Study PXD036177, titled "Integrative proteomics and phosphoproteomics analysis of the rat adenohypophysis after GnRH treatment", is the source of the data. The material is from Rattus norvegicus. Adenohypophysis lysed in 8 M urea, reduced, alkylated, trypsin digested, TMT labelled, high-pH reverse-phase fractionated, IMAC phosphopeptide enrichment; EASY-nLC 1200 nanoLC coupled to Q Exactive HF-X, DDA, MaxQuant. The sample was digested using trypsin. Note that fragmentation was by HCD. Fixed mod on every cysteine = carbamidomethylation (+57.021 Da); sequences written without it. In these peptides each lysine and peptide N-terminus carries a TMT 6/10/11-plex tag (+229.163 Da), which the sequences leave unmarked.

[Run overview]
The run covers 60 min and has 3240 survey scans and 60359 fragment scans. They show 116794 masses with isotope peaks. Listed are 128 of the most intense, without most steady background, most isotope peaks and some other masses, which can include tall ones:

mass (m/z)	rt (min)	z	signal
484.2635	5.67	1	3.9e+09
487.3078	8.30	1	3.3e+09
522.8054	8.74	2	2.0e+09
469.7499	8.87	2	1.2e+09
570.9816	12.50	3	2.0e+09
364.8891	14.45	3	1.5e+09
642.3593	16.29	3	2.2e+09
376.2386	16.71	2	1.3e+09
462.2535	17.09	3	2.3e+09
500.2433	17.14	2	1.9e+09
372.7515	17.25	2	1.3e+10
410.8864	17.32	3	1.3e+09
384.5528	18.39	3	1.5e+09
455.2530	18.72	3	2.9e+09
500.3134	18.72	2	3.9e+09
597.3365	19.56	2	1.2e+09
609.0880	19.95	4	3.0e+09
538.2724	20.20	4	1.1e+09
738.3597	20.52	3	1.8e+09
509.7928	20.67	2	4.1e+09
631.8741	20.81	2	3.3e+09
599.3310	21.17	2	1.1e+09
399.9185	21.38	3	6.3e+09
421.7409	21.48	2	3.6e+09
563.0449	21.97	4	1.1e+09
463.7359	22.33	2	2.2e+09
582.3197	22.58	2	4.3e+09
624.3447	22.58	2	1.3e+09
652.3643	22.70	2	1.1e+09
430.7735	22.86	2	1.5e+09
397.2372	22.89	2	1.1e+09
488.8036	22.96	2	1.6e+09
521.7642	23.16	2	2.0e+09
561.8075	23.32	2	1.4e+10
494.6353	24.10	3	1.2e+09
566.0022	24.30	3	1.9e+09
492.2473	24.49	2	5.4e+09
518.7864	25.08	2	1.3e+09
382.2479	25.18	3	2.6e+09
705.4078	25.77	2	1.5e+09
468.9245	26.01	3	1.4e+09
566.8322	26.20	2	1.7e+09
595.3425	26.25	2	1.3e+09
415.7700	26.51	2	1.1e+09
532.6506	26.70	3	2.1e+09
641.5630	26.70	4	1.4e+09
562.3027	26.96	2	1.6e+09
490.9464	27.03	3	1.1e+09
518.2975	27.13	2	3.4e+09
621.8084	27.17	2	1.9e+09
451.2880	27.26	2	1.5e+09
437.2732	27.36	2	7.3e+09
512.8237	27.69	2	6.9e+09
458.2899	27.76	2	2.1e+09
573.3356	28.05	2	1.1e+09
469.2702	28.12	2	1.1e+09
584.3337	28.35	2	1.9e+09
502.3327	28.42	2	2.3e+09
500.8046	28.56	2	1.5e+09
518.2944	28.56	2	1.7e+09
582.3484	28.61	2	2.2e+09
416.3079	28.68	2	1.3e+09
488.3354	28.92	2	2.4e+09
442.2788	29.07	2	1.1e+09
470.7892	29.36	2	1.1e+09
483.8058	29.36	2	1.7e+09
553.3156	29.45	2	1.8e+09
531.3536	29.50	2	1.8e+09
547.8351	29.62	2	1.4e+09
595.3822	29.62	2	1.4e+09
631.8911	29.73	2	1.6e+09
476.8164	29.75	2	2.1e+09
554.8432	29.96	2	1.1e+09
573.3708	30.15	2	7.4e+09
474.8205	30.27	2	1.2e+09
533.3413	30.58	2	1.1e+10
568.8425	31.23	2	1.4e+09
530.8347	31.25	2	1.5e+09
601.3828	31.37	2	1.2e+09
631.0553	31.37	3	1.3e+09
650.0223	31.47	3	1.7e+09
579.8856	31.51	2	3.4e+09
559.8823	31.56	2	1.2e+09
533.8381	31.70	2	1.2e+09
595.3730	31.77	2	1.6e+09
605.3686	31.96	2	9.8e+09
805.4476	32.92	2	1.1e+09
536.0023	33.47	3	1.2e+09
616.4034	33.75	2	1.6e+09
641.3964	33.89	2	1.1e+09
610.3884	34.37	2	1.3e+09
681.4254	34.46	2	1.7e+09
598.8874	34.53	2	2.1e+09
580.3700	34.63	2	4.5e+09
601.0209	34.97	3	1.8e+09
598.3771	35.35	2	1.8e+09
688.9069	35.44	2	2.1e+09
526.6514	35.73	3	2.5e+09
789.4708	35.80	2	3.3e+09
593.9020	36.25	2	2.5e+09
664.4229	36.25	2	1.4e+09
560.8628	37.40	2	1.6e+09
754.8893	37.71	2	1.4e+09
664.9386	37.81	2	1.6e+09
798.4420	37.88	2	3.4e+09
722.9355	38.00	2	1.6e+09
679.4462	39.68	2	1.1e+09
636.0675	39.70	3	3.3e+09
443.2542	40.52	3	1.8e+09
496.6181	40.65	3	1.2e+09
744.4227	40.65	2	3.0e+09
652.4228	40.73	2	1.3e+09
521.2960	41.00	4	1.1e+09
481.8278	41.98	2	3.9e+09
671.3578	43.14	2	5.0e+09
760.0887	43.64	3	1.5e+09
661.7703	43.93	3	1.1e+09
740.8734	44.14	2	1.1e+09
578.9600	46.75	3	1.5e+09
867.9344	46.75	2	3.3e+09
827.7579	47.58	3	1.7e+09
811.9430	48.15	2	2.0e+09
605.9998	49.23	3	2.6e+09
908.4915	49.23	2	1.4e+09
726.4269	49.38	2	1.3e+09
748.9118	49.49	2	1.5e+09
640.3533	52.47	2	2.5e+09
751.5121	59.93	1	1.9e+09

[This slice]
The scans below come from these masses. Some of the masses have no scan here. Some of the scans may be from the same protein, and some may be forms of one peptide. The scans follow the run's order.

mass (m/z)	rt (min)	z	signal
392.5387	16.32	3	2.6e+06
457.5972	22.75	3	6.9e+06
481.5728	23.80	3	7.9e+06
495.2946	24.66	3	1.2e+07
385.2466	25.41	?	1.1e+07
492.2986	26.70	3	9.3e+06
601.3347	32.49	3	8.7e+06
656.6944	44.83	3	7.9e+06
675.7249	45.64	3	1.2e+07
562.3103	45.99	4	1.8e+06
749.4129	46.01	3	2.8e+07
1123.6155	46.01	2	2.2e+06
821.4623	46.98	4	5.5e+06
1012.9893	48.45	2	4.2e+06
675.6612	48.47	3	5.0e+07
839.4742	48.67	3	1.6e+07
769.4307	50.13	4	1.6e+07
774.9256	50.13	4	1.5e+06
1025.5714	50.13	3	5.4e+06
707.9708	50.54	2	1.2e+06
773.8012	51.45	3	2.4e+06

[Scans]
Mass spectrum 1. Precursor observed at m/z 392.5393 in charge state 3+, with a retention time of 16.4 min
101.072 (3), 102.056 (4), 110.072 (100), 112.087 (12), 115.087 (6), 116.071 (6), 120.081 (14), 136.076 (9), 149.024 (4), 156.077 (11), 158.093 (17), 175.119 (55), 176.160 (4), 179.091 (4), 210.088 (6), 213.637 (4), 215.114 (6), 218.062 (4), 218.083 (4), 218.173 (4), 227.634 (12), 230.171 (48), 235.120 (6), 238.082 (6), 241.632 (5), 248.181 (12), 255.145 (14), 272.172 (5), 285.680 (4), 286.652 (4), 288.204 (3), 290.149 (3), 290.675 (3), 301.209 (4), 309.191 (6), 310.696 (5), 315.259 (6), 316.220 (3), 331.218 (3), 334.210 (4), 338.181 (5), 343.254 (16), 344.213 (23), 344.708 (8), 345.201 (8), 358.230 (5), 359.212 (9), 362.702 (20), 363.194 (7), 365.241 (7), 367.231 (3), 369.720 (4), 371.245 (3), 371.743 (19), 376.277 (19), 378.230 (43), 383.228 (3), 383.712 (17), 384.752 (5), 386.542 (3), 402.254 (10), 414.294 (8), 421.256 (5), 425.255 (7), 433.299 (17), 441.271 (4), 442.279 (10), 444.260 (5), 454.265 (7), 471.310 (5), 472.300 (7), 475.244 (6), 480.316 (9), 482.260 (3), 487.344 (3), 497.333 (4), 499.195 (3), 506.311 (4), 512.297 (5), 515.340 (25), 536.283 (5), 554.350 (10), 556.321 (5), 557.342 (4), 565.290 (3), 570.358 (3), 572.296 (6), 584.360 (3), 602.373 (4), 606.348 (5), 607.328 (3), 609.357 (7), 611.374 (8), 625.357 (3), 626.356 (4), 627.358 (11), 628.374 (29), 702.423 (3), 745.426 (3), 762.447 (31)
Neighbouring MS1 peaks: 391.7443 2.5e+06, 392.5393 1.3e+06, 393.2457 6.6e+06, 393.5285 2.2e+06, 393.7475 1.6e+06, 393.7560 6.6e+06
Peptide candidates:
- DHSADVFR, 0.98
Protein: Prostacyclin synthase (Ptgis, Q62969)
Peak assignments: {"imm. H": 110.072, "imm. R-NH3": 112.087, "imm. F": 120.081, "y1-NH3": 158.093, "y1": 175.119, "whole tag": 230.171, "b2++": 241.632, "b1": 345.201, "y3": 421.256, "a2": 454.265, "b2": 482.260, "y4": 536.283}

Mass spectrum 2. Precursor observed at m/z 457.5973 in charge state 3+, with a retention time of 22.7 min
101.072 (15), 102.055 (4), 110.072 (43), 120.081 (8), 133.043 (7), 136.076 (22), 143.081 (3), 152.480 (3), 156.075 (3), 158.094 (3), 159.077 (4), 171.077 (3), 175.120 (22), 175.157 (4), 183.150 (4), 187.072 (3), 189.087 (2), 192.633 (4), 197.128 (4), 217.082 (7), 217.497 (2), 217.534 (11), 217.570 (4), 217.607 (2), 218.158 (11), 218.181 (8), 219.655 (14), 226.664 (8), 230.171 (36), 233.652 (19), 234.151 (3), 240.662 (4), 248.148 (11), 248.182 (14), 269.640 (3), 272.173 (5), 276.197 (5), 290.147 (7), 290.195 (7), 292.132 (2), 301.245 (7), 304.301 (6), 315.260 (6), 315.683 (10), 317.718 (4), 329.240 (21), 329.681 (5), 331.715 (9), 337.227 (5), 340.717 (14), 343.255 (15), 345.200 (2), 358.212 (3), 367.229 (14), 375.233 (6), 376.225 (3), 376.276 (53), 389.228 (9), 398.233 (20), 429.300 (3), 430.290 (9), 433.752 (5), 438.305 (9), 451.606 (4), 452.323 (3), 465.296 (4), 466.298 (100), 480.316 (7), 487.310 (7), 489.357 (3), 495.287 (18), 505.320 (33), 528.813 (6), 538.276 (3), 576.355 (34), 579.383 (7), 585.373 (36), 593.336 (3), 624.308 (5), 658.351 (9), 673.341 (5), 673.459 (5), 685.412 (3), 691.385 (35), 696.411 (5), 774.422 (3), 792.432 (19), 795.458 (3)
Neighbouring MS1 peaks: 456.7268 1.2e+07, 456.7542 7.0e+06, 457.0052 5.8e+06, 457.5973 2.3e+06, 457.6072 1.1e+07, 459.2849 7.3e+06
Peptide candidates:
- HQYQPLSLR, 0.90
Protein: Large ribosomal subunit protein uL15m (Mrpl15, A6JFJ5)
Peak assignments: {"imm. Q": 101.072, "imm. H": 110.072, "imm. Y": 136.076, "y1-NH3": 158.094, "y1": 175.120, "whole tag": 230.171, "b2++": 248.148, "b3++": 329.681, "y3-NH3": 358.212, "b1": 367.229, "y3": 375.233, "b2": 495.287, "y5": 585.373, "b3": 658.351, "y6-NH3": 696.411}
Further peaks fit a co-eluting peptide: VHLTDAEK, charge 3, m/z 457.61; its peaks: y1 376.276, b2 466.298, y2 505.320, y3 576.355, b3 579.383, y4 691.385, y5 792.432, b5 795.458

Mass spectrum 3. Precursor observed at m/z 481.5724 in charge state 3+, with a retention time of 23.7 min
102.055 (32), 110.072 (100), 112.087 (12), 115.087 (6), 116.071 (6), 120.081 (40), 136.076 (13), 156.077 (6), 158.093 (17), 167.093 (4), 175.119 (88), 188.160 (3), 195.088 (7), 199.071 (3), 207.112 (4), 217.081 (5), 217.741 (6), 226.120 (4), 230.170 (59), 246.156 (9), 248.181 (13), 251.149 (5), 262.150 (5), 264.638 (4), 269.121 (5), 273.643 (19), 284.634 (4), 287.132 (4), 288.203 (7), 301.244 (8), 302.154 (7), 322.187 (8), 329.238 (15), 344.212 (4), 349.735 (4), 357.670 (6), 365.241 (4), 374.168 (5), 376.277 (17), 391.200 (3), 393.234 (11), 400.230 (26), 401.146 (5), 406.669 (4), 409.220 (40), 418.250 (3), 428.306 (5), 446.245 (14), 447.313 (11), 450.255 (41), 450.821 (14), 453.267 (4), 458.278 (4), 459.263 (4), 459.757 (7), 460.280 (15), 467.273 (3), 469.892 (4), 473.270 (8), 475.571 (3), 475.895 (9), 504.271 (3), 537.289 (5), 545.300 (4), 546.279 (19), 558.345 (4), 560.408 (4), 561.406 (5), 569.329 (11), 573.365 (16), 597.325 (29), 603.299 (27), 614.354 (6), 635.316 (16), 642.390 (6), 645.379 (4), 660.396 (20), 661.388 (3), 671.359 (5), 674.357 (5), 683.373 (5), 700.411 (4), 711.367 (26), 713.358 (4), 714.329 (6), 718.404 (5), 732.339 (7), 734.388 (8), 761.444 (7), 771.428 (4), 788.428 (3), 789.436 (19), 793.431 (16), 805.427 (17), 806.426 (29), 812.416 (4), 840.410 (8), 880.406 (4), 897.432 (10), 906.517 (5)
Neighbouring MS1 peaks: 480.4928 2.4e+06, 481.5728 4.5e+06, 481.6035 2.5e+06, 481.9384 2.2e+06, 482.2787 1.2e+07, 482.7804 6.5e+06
Peptide candidates:
- YGFNEGHSFR, 0.99
Protein: Large ribosomal subunit protein uL15m (Mrpl15, A6JFJ5)
Peak assignments: {"imm. E": 102.055, "imm. H": 110.072, "imm. R-NH3": 112.087, "imm. F": 120.081, "imm. Y": 136.076, "y1-NH3": 158.093, "internal-GH-CO": 167.093, "y1": 175.119, "internal-GH": 195.088, "whole tag": 230.170, "y4-H2O++": 264.638, "y4++": 273.643, "y5++": 302.154, "y2": 322.187, "y6-H2O++": 357.670, "a1": 365.241, "b1": 393.234, "y3": 409.220, "b2": 450.255, "precursor-H2O+++": 475.571, "precursor-NH3+++": 475.895, "y4": 546.279, "a3": 569.329, "b3": 597.325, "y5": 603.299, "a4": 683.373, "b4": 711.367, "y6-H2O": 714.329, "y6": 732.339, "a5": 812.416, "b5": 840.410, "b6-NH3": 880.406, "b6": 897.432}

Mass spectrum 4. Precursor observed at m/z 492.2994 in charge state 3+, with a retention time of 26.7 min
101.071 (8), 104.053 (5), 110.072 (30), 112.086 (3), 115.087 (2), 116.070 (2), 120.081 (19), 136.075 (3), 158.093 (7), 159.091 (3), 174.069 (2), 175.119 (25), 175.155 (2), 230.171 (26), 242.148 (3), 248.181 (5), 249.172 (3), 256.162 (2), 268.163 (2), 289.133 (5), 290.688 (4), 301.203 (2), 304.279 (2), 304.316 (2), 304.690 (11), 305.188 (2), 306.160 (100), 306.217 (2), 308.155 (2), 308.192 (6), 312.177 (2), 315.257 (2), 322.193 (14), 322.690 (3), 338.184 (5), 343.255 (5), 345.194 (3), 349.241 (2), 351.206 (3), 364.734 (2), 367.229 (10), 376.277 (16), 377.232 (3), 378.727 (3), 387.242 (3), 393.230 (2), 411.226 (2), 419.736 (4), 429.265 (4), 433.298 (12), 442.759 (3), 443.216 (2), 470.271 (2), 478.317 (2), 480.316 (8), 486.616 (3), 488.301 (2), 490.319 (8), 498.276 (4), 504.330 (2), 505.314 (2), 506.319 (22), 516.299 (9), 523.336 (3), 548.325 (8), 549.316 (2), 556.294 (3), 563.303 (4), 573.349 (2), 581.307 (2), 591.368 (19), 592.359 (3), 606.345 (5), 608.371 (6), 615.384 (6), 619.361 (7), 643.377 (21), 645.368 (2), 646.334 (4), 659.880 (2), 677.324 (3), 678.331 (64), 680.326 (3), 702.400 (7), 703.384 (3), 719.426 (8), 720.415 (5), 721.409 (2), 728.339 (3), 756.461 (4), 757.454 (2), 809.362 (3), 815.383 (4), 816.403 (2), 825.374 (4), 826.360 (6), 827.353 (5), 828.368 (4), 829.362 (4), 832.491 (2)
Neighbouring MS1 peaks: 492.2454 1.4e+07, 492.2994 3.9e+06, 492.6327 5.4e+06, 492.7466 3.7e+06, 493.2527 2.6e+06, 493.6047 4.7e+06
Peptide candidates:
- LYHLQTNK, 0.99
Protein: Polypeptide N-acetylgalactosaminyltransferase 11 (Galnt11, Q6P6V1)
Peak assignments: {"imm. Q": 101.071, "imm. H": 110.072, "imm. Y": 136.075, "whole tag": 230.171, "a1": 315.257, "b3++": 322.193, "b1": 343.255, "y1": 376.277, "b5++": 442.759, "y2": 490.319, "b2": 506.319, "y3": 591.368, "a3": 615.384, "b3": 643.377, "y4-NH3": 702.400, "y4": 719.426, "b4": 756.461}

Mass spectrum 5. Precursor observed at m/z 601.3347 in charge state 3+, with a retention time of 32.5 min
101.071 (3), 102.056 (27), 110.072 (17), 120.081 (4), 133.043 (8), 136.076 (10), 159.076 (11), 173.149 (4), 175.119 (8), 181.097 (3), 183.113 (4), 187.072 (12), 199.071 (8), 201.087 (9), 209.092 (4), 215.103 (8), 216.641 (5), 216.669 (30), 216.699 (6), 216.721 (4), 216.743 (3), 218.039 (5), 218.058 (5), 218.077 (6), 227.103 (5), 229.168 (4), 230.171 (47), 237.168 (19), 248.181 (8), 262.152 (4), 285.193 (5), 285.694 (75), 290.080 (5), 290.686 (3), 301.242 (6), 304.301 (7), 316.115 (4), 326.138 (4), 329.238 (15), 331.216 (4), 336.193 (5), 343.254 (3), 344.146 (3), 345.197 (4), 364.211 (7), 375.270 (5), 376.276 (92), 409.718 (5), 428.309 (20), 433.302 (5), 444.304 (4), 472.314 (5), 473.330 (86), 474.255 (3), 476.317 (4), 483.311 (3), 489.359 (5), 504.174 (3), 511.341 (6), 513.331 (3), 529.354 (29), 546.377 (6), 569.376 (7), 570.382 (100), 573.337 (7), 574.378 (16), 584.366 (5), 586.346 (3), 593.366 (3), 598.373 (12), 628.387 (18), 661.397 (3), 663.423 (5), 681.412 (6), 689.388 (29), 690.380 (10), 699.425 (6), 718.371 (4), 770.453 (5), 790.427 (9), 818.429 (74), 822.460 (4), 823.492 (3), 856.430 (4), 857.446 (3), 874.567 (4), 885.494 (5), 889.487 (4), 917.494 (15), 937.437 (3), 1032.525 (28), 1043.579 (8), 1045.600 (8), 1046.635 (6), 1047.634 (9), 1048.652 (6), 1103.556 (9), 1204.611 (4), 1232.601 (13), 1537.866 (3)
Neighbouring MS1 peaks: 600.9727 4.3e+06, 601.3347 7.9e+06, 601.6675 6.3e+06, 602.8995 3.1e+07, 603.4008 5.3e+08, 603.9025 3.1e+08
Peptide candidates:
- VVTCEVDAEPPK, 0.99
Protein: Catechol-O-methyltransferase domain containing 1 (Comtd1, A0A8I5ZME1)
Peak assignments: {"imm. E": 102.056, "imm. C(cam)": 133.043, "internal-DA-CO": 159.076, "internal-DA": 187.072, "internal-AE": 201.087, "internal-EP-H2O": 209.092, "internal-VD": 215.103, "internal-EP": 227.103, "whole tag": 230.171, "y2++": 237.168, "y3++": 285.694, "internal-CE": 290.080, "a1": 301.242, "internal-DAE": 316.115, "b1": 329.238, "internal-EVD": 344.146, "y1": 376.276, "b2": 428.309, "y2": 473.330, "internal-CEVD": 504.174, "b3-H2O": 511.341, "b3": 529.354, "y3": 570.382, "y4-H2O": 681.412, "b4": 689.388, "y4": 699.425, "y5": 770.453, "b5": 818.429, "y6": 885.494, "b6": 917.494, "b7": 1032.525, "b8": 1103.556, "a9": 1204.611, "b9": 1232.601}

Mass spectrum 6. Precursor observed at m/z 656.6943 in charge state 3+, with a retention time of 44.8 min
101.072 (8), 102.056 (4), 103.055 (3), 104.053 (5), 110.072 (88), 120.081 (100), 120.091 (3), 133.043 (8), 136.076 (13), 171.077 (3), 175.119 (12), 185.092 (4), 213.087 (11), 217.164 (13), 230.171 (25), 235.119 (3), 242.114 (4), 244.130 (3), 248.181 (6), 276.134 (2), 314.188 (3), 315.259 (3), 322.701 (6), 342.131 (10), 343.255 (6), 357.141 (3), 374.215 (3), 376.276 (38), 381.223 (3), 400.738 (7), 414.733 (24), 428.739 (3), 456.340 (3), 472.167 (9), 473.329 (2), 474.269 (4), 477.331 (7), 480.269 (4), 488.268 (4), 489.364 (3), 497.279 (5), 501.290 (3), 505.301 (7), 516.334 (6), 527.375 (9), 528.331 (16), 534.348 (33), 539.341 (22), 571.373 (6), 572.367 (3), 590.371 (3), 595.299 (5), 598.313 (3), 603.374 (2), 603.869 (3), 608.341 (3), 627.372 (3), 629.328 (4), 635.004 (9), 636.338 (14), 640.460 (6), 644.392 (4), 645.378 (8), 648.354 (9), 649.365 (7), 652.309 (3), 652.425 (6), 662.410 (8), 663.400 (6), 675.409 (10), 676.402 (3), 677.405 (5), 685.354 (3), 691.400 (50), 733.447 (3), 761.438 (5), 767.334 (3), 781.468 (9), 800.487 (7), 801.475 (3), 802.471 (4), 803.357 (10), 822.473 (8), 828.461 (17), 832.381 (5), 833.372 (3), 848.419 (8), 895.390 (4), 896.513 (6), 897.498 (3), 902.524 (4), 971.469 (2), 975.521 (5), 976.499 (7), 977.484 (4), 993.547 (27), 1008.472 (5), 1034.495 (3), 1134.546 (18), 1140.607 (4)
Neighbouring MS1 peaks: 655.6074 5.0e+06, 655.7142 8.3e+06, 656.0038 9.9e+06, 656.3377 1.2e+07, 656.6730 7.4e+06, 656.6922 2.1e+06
Peptide candidates:
- INAYHFPDELYK, 0.99
Protein: Ufm1-specific protease 2 (Ufsp2, Q5XIB4)
Peak assignments: {"imm. E": 102.056, "imm. H": 110.072, "imm. F": 120.081, "imm. Y": 136.076, "internal-PD-CO": 185.092, "internal-PD": 213.087, "whole tag": 230.171, "a1": 315.259, "internal-PDE": 342.131, "b1": 343.255, "y1": 376.276, "b5++": 414.733, "b6++": 488.268, "y6++": 497.279, "b3": 528.331, "y2": 539.341, "y3": 652.425, "a4": 663.400, "b4": 691.400, "y4": 781.468, "b5": 828.461, "b6": 975.521, "y6": 993.547, "y7": 1140.607}

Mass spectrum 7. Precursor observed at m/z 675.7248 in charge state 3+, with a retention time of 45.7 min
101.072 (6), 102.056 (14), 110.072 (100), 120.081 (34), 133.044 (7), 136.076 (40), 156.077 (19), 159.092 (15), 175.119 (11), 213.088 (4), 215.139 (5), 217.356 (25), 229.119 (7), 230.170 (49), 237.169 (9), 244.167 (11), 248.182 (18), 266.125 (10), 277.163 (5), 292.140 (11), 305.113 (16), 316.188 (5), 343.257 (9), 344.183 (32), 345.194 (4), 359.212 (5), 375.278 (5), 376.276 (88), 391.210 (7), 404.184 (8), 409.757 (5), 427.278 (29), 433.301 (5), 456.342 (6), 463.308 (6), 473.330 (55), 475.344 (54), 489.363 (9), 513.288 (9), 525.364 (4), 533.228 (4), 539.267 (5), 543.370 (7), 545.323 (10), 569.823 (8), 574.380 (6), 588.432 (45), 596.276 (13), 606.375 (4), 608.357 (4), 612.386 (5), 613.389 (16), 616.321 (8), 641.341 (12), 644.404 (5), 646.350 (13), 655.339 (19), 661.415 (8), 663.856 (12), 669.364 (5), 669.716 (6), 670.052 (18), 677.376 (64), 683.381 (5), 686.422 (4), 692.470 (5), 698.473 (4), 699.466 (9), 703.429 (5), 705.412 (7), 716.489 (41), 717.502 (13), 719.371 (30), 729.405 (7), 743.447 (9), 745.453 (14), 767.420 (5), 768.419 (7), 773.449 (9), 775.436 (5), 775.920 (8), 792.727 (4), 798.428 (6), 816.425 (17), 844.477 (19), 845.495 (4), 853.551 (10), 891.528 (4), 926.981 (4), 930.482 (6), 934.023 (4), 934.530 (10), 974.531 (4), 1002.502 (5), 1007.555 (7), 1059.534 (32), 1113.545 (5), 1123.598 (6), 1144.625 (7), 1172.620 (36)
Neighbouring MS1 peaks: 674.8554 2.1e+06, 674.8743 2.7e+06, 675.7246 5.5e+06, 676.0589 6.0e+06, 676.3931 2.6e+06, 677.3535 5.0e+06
Peptide candidates:
- EQELSWGLHQIVK, 0.99
Protein: N-terminal kinase-like protein (Scyl1, Q5M9F8)
Peak assignments: {"imm. Q": 101.072, "imm. E": 102.056, "imm. H": 110.072, "imm. W": 159.092, "whole tag": 230.170, "internal-HQ": 266.125, "b1": 359.212, "y1": 376.276, "y5++": 427.278, "y2": 475.344, "y3": 588.432, "b3": 616.321, "b9++": 655.339, "precursor-H2O+++": 669.716, "precursor-NH3+++": 670.052, "y4-H2O": 698.473, "y4-NH3": 699.466, "y4": 716.489, "b10++": 719.371, "b4": 729.405, "b11++": 775.920, "b5-H2O": 798.428, "b5": 816.425, "y5": 853.551, "b6": 1002.502, "b7": 1059.534, "a8": 1144.625, "b8": 1172.620}

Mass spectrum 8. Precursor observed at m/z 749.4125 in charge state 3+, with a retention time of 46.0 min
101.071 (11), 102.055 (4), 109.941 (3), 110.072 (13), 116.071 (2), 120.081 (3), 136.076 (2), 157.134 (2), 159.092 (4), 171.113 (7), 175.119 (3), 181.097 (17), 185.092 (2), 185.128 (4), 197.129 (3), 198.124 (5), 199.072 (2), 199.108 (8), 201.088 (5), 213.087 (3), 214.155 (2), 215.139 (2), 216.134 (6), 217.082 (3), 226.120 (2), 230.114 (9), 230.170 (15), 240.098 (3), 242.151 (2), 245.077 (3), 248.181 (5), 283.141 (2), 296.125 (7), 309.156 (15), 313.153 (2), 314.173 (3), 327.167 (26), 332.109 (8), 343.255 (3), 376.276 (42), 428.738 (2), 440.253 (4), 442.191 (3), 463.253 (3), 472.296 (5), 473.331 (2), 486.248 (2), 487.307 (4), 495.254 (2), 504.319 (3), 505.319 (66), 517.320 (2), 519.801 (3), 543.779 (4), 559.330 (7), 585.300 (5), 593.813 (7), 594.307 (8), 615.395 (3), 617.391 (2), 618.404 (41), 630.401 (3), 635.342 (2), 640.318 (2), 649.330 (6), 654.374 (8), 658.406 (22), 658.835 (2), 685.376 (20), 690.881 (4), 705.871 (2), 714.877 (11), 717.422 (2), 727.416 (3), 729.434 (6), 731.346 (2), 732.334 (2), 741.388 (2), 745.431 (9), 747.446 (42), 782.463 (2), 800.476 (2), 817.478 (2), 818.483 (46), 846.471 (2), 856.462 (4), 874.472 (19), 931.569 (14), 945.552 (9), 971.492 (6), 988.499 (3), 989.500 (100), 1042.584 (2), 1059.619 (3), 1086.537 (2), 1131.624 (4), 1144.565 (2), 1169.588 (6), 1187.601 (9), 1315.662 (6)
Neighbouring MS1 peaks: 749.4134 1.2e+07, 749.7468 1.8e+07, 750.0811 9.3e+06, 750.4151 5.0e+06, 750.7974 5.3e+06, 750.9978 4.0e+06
Peptide candidates:
- LESVSEDPTQLAEIEK, 0.99
Protein: N-terminal kinase-like protein (Scyl1, Q5M9F8)
Peak assignments: {"imm. Q": 101.071, "imm. E": 102.055, "internal-LA-CO": 157.134, "internal-PT-CO": 171.113, "internal-PT-H2O": 181.097, "internal-DP-CO": 185.092, "internal-LA": 185.128, "internal-ES-H2O": 199.072, "internal-PT": 199.108, "internal-AE": 201.088, "internal-DP": 213.087, "internal-QL-CO": 214.155, "internal-ES": 217.082, "internal-TQ": 230.114, "whole tag": 230.170, "internal-QL": 242.151, "internal-ED": 245.077, "internal-PTQ-H2O": 309.156, "internal-LAE": 314.173, "internal-PTQ": 327.167, "internal-SED": 332.109, "b1": 343.255, "y1": 376.276, "internal-PTQL": 440.253, "internal-DPTQ": 442.191, "b2": 472.296, "y2-H2O": 487.307, "y2": 505.319, "b3": 559.330, "y3": 618.404, "b5-H2O": 727.416, "y4-H2O": 729.434, "b5": 745.431, "y4": 747.446, "y5-H2O": 800.476, "y5": 818.483, "b6-H2O": 856.462, "b6": 874.472, "y6": 931.569, "b7-H2O": 971.492, "b7": 989.500, "y7": 1059.619, "b9-H2O": 1169.588, "b9": 1187.601, "b10": 1315.662}

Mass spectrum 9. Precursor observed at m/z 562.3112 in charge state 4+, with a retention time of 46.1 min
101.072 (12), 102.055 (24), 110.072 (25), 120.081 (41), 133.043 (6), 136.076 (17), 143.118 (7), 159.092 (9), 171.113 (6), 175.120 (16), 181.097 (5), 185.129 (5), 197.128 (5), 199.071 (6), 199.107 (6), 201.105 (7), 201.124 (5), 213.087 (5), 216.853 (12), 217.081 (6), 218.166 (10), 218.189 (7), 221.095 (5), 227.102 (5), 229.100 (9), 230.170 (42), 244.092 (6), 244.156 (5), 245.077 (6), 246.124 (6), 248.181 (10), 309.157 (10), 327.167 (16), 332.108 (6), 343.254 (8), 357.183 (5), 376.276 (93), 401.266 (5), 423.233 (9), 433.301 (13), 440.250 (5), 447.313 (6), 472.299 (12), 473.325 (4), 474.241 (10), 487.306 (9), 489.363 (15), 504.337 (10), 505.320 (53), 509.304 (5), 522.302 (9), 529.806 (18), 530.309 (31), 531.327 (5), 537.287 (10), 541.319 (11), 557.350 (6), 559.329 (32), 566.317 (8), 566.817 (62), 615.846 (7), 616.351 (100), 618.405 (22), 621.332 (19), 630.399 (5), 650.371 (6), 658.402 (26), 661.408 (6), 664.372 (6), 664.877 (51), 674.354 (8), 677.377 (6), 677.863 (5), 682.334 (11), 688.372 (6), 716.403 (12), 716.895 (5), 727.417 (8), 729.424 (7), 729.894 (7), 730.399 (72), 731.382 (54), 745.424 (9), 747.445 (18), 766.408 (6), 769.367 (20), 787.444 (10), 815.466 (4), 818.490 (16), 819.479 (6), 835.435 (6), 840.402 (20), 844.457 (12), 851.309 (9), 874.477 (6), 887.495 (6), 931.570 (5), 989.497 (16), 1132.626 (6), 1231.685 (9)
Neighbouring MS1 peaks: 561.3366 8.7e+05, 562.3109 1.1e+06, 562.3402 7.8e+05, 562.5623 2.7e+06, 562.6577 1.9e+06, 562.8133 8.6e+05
The same neutral mass as scan 8, in a different charge state and at about the same time. The peaks in common include scan 8's b6, b7, y1, y2, y3, y4, y5 and y6.
Peptide candidates:
- LESVSEDPTQLAEIEK, 0.99
Protein: N-terminal kinase-like protein (Scyl1, Q5M9F8)
Peak assignments: {"imm. Q": 101.072, "imm. E": 102.055, "whole tag": 230.170, "y2-H2O++": 244.156, "internal-PTQ-H2O": 309.157, "internal-PTQ": 327.167, "internal-SED": 332.108, "b1": 343.254, "y1": 376.276, "internal-PTQL": 440.250, "b2": 472.299, "y2-H2O": 487.306, "y2": 505.320, "y7++": 530.309, "a3": 531.327, "b3-H2O": 541.319, "b3": 559.329, "y3": 618.405, "b4": 658.402, "y10-H2O++": 677.863, "b5-H2O": 727.417, "y4-H2O": 729.424, "b5": 745.424, "y4": 747.445, "y5": 818.490, "y13-H2O++": 835.435, "y13++": 844.457, "b6": 874.477, "y6": 931.570, "b7": 989.497}

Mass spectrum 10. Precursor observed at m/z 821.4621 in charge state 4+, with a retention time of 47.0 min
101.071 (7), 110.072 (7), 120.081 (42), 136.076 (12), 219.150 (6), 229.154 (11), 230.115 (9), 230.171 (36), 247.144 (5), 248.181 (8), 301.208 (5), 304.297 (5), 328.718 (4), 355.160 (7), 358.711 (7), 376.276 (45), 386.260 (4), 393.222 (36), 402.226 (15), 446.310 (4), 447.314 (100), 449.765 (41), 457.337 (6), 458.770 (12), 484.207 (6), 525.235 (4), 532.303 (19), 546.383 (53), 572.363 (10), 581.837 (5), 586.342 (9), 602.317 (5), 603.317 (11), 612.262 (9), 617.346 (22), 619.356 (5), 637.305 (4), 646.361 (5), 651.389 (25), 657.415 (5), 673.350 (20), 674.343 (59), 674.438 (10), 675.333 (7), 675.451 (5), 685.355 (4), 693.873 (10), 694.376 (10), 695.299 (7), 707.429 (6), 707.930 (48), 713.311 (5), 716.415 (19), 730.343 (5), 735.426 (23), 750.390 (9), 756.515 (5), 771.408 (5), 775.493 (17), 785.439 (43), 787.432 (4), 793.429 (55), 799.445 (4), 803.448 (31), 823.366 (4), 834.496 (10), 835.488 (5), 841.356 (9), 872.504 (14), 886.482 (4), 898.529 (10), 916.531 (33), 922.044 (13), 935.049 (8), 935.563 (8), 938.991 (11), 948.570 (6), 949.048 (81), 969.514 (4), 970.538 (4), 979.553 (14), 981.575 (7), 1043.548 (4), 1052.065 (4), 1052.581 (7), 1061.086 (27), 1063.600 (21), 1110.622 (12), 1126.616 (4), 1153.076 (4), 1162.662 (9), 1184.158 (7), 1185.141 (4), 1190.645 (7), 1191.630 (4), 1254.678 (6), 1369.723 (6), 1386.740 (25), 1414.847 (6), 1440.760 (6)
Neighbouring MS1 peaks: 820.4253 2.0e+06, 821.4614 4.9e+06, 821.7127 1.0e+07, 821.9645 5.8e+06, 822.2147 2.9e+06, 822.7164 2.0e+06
Peptide candidates:
- ATGSAVSIFVYDVKPGAEEQTQVAK, 0.99
Protein: N-terminal kinase-like protein (Scyl1, Q5M9F8)
Peak assignments: {"imm. Q": 101.071, "imm. F": 120.081, "imm. Y": 136.076, "internal-FV-CO": 219.150, "internal-QT": 230.115, "whole tag": 230.171, "internal-FV": 247.144, "b1": 301.208, "internal-PGAE": 355.160, "y1": 376.276, "y2": 447.314, "internal-VK": 457.337, "internal-PGAEE": 484.207, "internal-FVYD": 525.235, "y3": 546.383, "internal-DVK": 572.363, "internal-PGAEEQ": 612.262, "b5": 617.346, "y4-NH3": 657.415, "y4": 674.438, "y11++": 693.873, "y11++ iso1": 694.376, "b6": 716.415, "internal-YDVK": 735.426, "y5": 775.493, "b7-H2O": 785.439, "b7": 803.448, "y12++": 872.504, "b8-H2O": 898.529, "b8": 916.531, "y13++": 922.044, "b14++": 949.048, "y14++": 979.553, "y15++": 1061.086, "b9": 1063.600, "y16++": 1110.622, "b10": 1162.662, "y17++": 1184.158, "b19++": 1190.645, "b20++": 1254.678, "y11-NH3": 1369.723, "y11": 1386.740, "b12": 1440.760}

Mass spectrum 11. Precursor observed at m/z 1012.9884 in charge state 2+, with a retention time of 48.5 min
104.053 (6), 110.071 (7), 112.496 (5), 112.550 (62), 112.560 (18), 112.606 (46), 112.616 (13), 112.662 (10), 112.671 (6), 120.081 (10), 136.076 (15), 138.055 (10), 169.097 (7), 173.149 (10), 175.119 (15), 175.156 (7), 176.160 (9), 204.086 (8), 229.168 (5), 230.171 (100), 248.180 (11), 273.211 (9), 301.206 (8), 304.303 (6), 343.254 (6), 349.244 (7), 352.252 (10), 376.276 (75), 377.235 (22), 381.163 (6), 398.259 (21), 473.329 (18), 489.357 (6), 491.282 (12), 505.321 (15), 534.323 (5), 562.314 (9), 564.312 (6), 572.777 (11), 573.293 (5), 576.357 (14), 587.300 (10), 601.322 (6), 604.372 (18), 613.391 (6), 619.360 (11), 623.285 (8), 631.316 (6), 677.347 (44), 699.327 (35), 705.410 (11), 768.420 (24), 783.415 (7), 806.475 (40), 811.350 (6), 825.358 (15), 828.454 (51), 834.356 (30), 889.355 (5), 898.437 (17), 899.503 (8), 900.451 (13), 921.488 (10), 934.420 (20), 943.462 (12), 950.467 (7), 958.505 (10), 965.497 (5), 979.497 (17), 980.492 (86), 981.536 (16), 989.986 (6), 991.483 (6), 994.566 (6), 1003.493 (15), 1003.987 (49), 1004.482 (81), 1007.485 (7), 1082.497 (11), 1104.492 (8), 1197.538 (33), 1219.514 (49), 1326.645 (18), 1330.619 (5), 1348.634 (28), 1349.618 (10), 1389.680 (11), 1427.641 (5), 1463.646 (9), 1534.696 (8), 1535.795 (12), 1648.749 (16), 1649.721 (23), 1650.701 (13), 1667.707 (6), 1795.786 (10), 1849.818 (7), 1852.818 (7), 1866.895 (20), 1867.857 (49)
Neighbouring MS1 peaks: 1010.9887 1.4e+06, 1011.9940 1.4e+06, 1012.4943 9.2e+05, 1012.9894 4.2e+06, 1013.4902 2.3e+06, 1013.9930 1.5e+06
Peptide candidates:
- FNADEFEDMVAEK + a sodium ion in place of a proton (+21.982 Da) (site open), 0.90
Protein: Large ribosomal subunit protein uL16 (Rpl10, Q6PDV7)
Peak assignments: {"imm. M": 104.053, "imm. F": 120.081, "whole tag": 230.171, "a1": 349.244, "y1": 376.276, "b1": 377.235, "b2": 491.282, "y2": 505.321, "a3": 534.323, "b3": 562.314, "y3": 576.357, "b4": 677.347, "y5": 806.475, "y6": 943.462, "precursor-H2O++": 1003.987, "precursor-NH3++": 1004.482, "b7": 1082.497, "b8": 1219.514, "y9-H2O": 1330.619, "y9": 1348.634, "y10": 1463.646, "y11": 1534.696, "y12": 1648.749, "b12": 1649.721}

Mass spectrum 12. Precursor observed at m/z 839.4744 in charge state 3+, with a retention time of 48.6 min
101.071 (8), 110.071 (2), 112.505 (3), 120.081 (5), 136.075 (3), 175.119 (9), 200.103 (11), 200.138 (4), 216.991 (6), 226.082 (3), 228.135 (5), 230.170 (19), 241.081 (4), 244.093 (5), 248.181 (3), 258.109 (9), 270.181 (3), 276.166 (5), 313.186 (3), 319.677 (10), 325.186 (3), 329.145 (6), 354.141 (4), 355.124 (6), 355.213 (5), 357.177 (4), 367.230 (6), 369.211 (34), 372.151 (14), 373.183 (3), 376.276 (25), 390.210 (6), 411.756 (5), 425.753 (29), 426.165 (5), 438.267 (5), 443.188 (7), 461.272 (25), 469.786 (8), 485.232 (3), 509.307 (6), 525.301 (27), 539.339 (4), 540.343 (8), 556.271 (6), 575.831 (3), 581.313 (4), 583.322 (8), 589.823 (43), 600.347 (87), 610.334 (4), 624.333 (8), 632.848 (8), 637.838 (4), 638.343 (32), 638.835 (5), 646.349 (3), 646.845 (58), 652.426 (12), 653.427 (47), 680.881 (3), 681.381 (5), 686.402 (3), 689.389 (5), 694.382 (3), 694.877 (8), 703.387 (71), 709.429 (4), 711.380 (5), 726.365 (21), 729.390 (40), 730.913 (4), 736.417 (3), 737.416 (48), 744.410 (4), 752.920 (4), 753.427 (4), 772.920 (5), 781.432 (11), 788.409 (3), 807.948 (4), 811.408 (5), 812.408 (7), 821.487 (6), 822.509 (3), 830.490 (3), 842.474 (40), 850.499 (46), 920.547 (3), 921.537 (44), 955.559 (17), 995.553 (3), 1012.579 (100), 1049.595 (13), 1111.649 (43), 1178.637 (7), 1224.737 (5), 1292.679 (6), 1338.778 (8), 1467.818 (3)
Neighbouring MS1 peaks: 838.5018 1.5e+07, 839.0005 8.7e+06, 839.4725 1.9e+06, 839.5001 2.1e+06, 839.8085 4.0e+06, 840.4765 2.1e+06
Peptide candidates:
- HAAEVLAQENLVGLLEPINTR, 0.99
Protein: Putative hydroxypyruvate isomerase (Hyi, F1LZJ4)
Peak assignments: {"imm. Q": 101.071, "imm. H": 110.071, "y1": 175.119, "internal-AQ": 200.103, "internal-NL-CO": 200.138, "internal-EN-H2O": 226.082, "internal-NL": 228.135, "whole tag": 230.170, "internal-EN": 244.093, "internal-QE": 258.109, "internal-LVG": 270.181, "y2": 276.166, "internal-LAQ": 313.186, "b4++": 319.677, "internal-PIN": 325.186, "internal-AQE": 329.145, "internal-QEN-H2O": 354.141, "internal-ENL": 357.177, "b1": 367.230, "b5++": 369.211, "internal-QEN": 372.151, "y3-NH3": 373.183, "y3": 390.210, "b6++": 425.753, "b2": 438.267, "internal-AQEN": 443.188, "b7++": 461.272, "b3": 509.307, "b8++": 525.301, "b9-NH3++": 581.313, "y5-NH3": 583.322, "b9++": 589.823, "y5": 600.347, "b10-H2O++": 637.838, "b4": 638.343, "b10++": 646.845, "b11-H2O++": 694.382, "b11-NH3++": 694.877, "b11++": 703.387, "y6-H2O": 711.380, "y6": 729.390, "b5": 737.416, "b12-NH3++": 744.410, "b12++": 752.920, "b12++ iso1": 753.427, "b13-NH3++": 772.920, "b13++": 781.432, "a6": 822.509, "y7": 842.474, "b6": 850.499, "b7": 921.537, "y8": 955.559, "y9-NH3": 995.553, "y9": 1012.579, "b8": 1049.595, "y10": 1111.649, "b9": 1178.637, "y11": 1224.737, "b10": 1292.679, "y12": 1338.778, "y13": 1467.818}

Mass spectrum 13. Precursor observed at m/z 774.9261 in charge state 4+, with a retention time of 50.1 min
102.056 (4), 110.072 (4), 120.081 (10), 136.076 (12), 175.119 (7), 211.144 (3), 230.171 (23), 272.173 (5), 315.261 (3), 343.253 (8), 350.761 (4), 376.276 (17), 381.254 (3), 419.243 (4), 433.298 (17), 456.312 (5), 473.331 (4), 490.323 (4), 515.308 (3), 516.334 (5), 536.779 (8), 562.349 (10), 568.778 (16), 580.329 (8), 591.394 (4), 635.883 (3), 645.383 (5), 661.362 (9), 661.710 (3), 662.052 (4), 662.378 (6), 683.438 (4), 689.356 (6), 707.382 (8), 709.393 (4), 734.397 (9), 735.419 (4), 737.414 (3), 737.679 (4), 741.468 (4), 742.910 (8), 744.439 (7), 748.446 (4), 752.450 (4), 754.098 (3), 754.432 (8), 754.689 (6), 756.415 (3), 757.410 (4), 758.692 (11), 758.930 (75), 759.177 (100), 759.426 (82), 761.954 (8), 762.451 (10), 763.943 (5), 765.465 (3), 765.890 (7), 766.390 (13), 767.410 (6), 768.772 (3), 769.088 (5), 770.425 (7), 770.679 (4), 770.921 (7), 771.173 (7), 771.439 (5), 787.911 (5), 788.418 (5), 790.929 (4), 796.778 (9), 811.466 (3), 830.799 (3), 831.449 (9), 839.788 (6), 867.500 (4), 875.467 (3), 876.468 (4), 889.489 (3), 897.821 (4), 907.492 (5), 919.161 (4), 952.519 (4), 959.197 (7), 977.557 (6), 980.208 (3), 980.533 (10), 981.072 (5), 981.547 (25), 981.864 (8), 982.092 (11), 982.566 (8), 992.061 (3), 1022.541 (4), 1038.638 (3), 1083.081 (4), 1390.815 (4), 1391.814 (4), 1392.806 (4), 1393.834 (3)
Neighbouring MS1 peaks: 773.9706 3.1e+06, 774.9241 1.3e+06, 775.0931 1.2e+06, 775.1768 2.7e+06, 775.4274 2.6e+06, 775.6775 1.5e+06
Peptide candidates:
- IQTYLESTKPIIDLYEEM[+15.9949]GK, carrying a sodium ion in place of a proton (+21.982 Da) at an undetermined site, 0.40
Protein: UMP-CMP kinase (Cmpk1, Q4KM73), if the peptide is right
Peak assignments: {"imm. E": 102.056, "imm. Y": 136.076, "whole tag": 230.171, "a1": 315.261, "b1": 343.253, "y1": 376.276, "y2": 433.298, "y3-CH4SO": 516.334, "y7-CH4SO++": 536.779, "y7++": 568.778, "y3": 580.329, "y14+++": 707.382, "b4": 735.419, "precursor-CH4SO++++": 758.930, "precursor-CH4SO++++ iso1": 759.177, "precursor-CH4SO++++ iso2": 759.426, "b9++": 761.954, "b9++ iso1": 762.451, "precursor-H2O++++": 770.425, "precursor-NH3++++": 770.679, "y11++": 787.911, "y11++ iso1": 788.418, "b6": 977.557, "b13++": 981.072}

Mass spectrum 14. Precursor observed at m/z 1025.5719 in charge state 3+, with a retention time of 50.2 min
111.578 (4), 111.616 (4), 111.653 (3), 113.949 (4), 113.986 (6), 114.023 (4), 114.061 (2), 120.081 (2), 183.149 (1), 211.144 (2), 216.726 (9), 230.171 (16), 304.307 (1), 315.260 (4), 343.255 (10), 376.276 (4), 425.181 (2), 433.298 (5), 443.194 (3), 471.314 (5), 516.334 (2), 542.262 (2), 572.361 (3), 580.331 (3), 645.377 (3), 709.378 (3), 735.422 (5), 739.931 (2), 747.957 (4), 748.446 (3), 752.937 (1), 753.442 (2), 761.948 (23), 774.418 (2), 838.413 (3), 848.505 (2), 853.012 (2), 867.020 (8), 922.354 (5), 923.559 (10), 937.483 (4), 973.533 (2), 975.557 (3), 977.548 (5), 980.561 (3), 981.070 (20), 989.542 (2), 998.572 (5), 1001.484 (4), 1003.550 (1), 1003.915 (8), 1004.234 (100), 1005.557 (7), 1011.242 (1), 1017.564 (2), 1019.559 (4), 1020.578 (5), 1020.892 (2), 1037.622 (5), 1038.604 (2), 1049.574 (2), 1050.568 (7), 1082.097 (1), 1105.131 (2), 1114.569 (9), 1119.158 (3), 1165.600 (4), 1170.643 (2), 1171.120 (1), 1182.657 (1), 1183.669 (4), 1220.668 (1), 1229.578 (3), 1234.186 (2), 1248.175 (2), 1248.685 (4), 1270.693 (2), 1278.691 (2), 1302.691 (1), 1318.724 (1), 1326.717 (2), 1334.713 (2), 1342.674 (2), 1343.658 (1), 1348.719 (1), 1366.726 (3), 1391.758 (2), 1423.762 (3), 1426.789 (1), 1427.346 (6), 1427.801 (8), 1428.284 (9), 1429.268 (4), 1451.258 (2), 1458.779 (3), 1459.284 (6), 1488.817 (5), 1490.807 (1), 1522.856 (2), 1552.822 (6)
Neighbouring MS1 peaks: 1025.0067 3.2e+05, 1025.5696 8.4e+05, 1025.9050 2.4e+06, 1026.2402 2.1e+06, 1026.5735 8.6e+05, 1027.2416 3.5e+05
Peptide candidates:
- IQTYLESTKPIIDLYEEM[+15.9949]GK, 0.99
Protein: UMP-CMP kinase (Cmpk1, Q4KM73)
Peak assignments: {"whole tag": 230.171, "a1": 315.260, "b1": 343.255, "y1": 376.276, "y2": 433.298, "b2": 471.314, "y3-CH4SO": 516.334, "b3": 572.361, "y3": 580.331, "y4-CH4SO": 645.377, "y4": 709.378, "b4": 735.422, "b9-H2O++": 752.937, "b9-NH3++": 753.442, "b9++": 761.948, "y5-CH4SO": 774.418, "y5": 838.413, "b5": 848.505, "b11++": 867.020, "b12++": 923.559, "y6-CH4SO": 937.483, "b6": 977.548, "b13++": 981.070, "y6": 1001.484, "precursor-CH4SO+++": 1004.234, "precursor-H2O+++": 1019.559, "b14++": 1037.622, "y14++": 1049.574, "y7-CH4SO": 1050.568, "y7": 1114.569, "b15++": 1119.158, "y8-CH4SO": 1165.600, "y16++": 1170.643, "b16++": 1183.669, "y8": 1229.578, "b17++": 1248.175, "b17++ iso1": 1248.685, "y18-CH4SO++": 1270.693, "y18++": 1302.691, "y9": 1342.674, "y19++": 1366.726, "y10-CH4SO": 1391.758, "y11-CH4SO": 1488.817, "y11": 1552.822}

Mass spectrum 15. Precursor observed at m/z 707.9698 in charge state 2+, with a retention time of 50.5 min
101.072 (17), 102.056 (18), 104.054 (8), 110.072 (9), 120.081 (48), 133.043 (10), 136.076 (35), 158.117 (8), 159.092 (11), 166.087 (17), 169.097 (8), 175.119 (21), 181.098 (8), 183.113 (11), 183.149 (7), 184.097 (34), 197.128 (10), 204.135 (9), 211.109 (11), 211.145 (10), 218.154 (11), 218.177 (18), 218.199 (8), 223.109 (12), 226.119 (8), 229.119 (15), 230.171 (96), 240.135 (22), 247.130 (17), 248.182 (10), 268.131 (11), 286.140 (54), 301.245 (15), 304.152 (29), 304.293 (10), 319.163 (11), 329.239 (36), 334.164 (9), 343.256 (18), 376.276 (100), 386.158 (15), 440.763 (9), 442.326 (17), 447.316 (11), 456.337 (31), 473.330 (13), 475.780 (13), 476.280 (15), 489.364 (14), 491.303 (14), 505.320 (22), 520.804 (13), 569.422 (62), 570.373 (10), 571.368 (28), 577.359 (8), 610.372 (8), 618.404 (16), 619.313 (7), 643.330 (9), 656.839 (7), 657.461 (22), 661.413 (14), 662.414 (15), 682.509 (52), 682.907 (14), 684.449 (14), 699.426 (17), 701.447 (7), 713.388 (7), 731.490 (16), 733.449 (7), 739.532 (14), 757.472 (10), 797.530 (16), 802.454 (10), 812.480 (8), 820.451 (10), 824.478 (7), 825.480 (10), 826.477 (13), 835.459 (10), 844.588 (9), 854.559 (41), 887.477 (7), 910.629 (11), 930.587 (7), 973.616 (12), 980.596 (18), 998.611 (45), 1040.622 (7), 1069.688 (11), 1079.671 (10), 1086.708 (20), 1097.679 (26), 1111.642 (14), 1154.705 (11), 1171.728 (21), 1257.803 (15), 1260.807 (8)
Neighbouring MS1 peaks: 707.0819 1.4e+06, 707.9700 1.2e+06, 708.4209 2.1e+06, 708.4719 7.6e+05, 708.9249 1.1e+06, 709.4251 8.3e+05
Peptide candidates:
- VIEILIEK, 0.50
- VLELLLEK, 0.50
I/L variants: identical fragment masses.
Protein: WD repeat-containing protein 7 (Wdr7, Q9ERH3)
Peak assignments for the first candidate: {"imm. E": 102.056, "whole tag": 230.171, "a1": 301.245, "b1": 329.239, "y1": 376.276, "b2": 442.326, "y2": 505.320, "b3": 571.368, "y3": 618.404, "b4": 684.449, "y4": 731.490, "b5": 797.530, "b6": 910.629, "y6": 973.616, "y7-NH3": 1069.688, "y7": 1086.708}

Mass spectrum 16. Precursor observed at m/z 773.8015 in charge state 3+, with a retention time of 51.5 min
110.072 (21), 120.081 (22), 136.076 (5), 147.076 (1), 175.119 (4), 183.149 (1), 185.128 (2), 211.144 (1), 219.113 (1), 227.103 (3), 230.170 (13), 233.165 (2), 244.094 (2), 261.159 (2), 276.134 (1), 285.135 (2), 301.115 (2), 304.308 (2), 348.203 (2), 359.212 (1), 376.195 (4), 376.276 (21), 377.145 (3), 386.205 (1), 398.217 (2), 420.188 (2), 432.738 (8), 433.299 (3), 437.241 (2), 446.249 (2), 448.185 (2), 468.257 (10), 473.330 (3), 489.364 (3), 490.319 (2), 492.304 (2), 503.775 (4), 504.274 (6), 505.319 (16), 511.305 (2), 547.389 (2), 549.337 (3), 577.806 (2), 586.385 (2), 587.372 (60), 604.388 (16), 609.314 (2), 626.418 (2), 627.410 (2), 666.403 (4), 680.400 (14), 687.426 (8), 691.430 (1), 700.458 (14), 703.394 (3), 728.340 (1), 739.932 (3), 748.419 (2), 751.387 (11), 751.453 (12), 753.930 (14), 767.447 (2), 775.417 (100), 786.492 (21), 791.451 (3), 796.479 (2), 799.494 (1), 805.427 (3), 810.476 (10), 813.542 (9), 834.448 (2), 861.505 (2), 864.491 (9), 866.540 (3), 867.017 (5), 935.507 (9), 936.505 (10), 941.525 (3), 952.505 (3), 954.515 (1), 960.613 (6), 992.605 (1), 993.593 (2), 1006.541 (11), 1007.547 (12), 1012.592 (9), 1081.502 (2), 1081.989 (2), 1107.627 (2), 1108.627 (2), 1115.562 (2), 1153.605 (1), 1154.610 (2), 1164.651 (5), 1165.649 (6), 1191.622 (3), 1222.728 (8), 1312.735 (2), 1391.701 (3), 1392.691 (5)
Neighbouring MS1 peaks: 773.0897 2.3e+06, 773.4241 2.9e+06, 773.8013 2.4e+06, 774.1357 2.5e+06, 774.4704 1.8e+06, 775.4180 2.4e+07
Peptide candidates:
- GTSIVVPEPLHFLLPGGK, 0.99
Protein: Ufm1-specific protease 2 (Ufsp2, Q5XIB4)
Peak assignments: {"imm. H": 110.072, "imm. F": 120.081, "whole tag": 230.170, "internal-PLH": 348.203, "y1": 376.276, "internal-LHF": 398.217, "y2": 433.299, "internal-PEPL": 437.241, "y3": 490.319, "internal-LHFL": 511.305, "y8++": 549.337, "y4": 587.372, "b11++": 680.400, "b5": 687.426, "y5": 700.458, "b12++": 753.930, "y12++": 767.447, "b6": 786.492, "b13++": 810.476, "y6": 813.542, "b14++": 867.017, "y7": 960.613, "b8": 1012.592, "b10": 1222.728}

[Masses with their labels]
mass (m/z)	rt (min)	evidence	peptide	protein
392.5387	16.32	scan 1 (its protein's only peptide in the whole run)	DHSADVFR	Ptgis (rests on one peptide)
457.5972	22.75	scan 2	HQYQPLSLR	Mrpl15
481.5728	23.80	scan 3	YGFNEGHSFR	Mrpl15
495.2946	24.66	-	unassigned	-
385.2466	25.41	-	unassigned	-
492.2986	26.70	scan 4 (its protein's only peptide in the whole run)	LYHLQTNK	Galnt11 (rests on one peptide)
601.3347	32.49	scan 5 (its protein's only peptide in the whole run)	VVTCEVDAEPPK	Comtd1 (rests on one peptide)
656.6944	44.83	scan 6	INAYHFPDELYK	Ufsp2
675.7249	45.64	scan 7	EQELSWGLHQIVK	Scyl1
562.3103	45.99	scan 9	LESVSEDPTQLAEIEK	Scyl1
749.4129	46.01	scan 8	LESVSEDPTQLAEIEK	Scyl1
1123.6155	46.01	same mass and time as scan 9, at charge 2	LESVSEDPTQLAEIEK	Scyl1
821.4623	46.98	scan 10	ATGSAVSIFVYDVKPGAEEQTQVAK	Scyl1
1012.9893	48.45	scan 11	FNADEFEDMVAEK, carrying a sodium ion in place of a proton (+21.982 Da) at an undetermined site	Rpl10
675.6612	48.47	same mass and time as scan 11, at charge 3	FNADEFEDMVAEK with a sodium ion in place of a proton (+21.982 Da) (unlocalised)	Rpl10
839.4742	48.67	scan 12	HAAEVLAQENLVGLLEPINTR	Hyi
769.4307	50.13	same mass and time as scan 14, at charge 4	IQTYLESTKPIIDLYEEM[+15.9949]GK	Cmpk1
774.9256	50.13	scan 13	IQTYLESTKPIIDLYEEM[+15.9949]GK + a sodium ion in place of a proton (+21.982 Da) (site open) (only a guess)	Cmpk1, if the peptide is right
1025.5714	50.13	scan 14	IQTYLESTKPIIDLYEEM[+15.9949]GK	Cmpk1
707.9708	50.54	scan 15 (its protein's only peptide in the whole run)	VIEILIEK (I or L uncertain)	Wdr7 (rests on one peptide)
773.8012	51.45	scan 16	GTSIVVPEPLHFLLPGGK	Ufsp2

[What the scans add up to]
- Scans 2 and 3: 2 peptides of Large ribosomal subunit protein uL15m (Mrpl15, A6JFJ5). These scans cover residues 80-98 of its 295 residues.
- Scans 6 and 16: 2 peptides of Ufm1-specific protease 2 (Ufsp2, Q5XIB4). These scans cover residues 182-199 and 238-249 of its 461 residues.
- Scans 7, 8, 9 and 10: 3 peptides of N-terminal kinase-like protein (Scyl1, Q5M9F8). These scans cover residues 38-62, 114-126 and 537-552 of its 807 residues.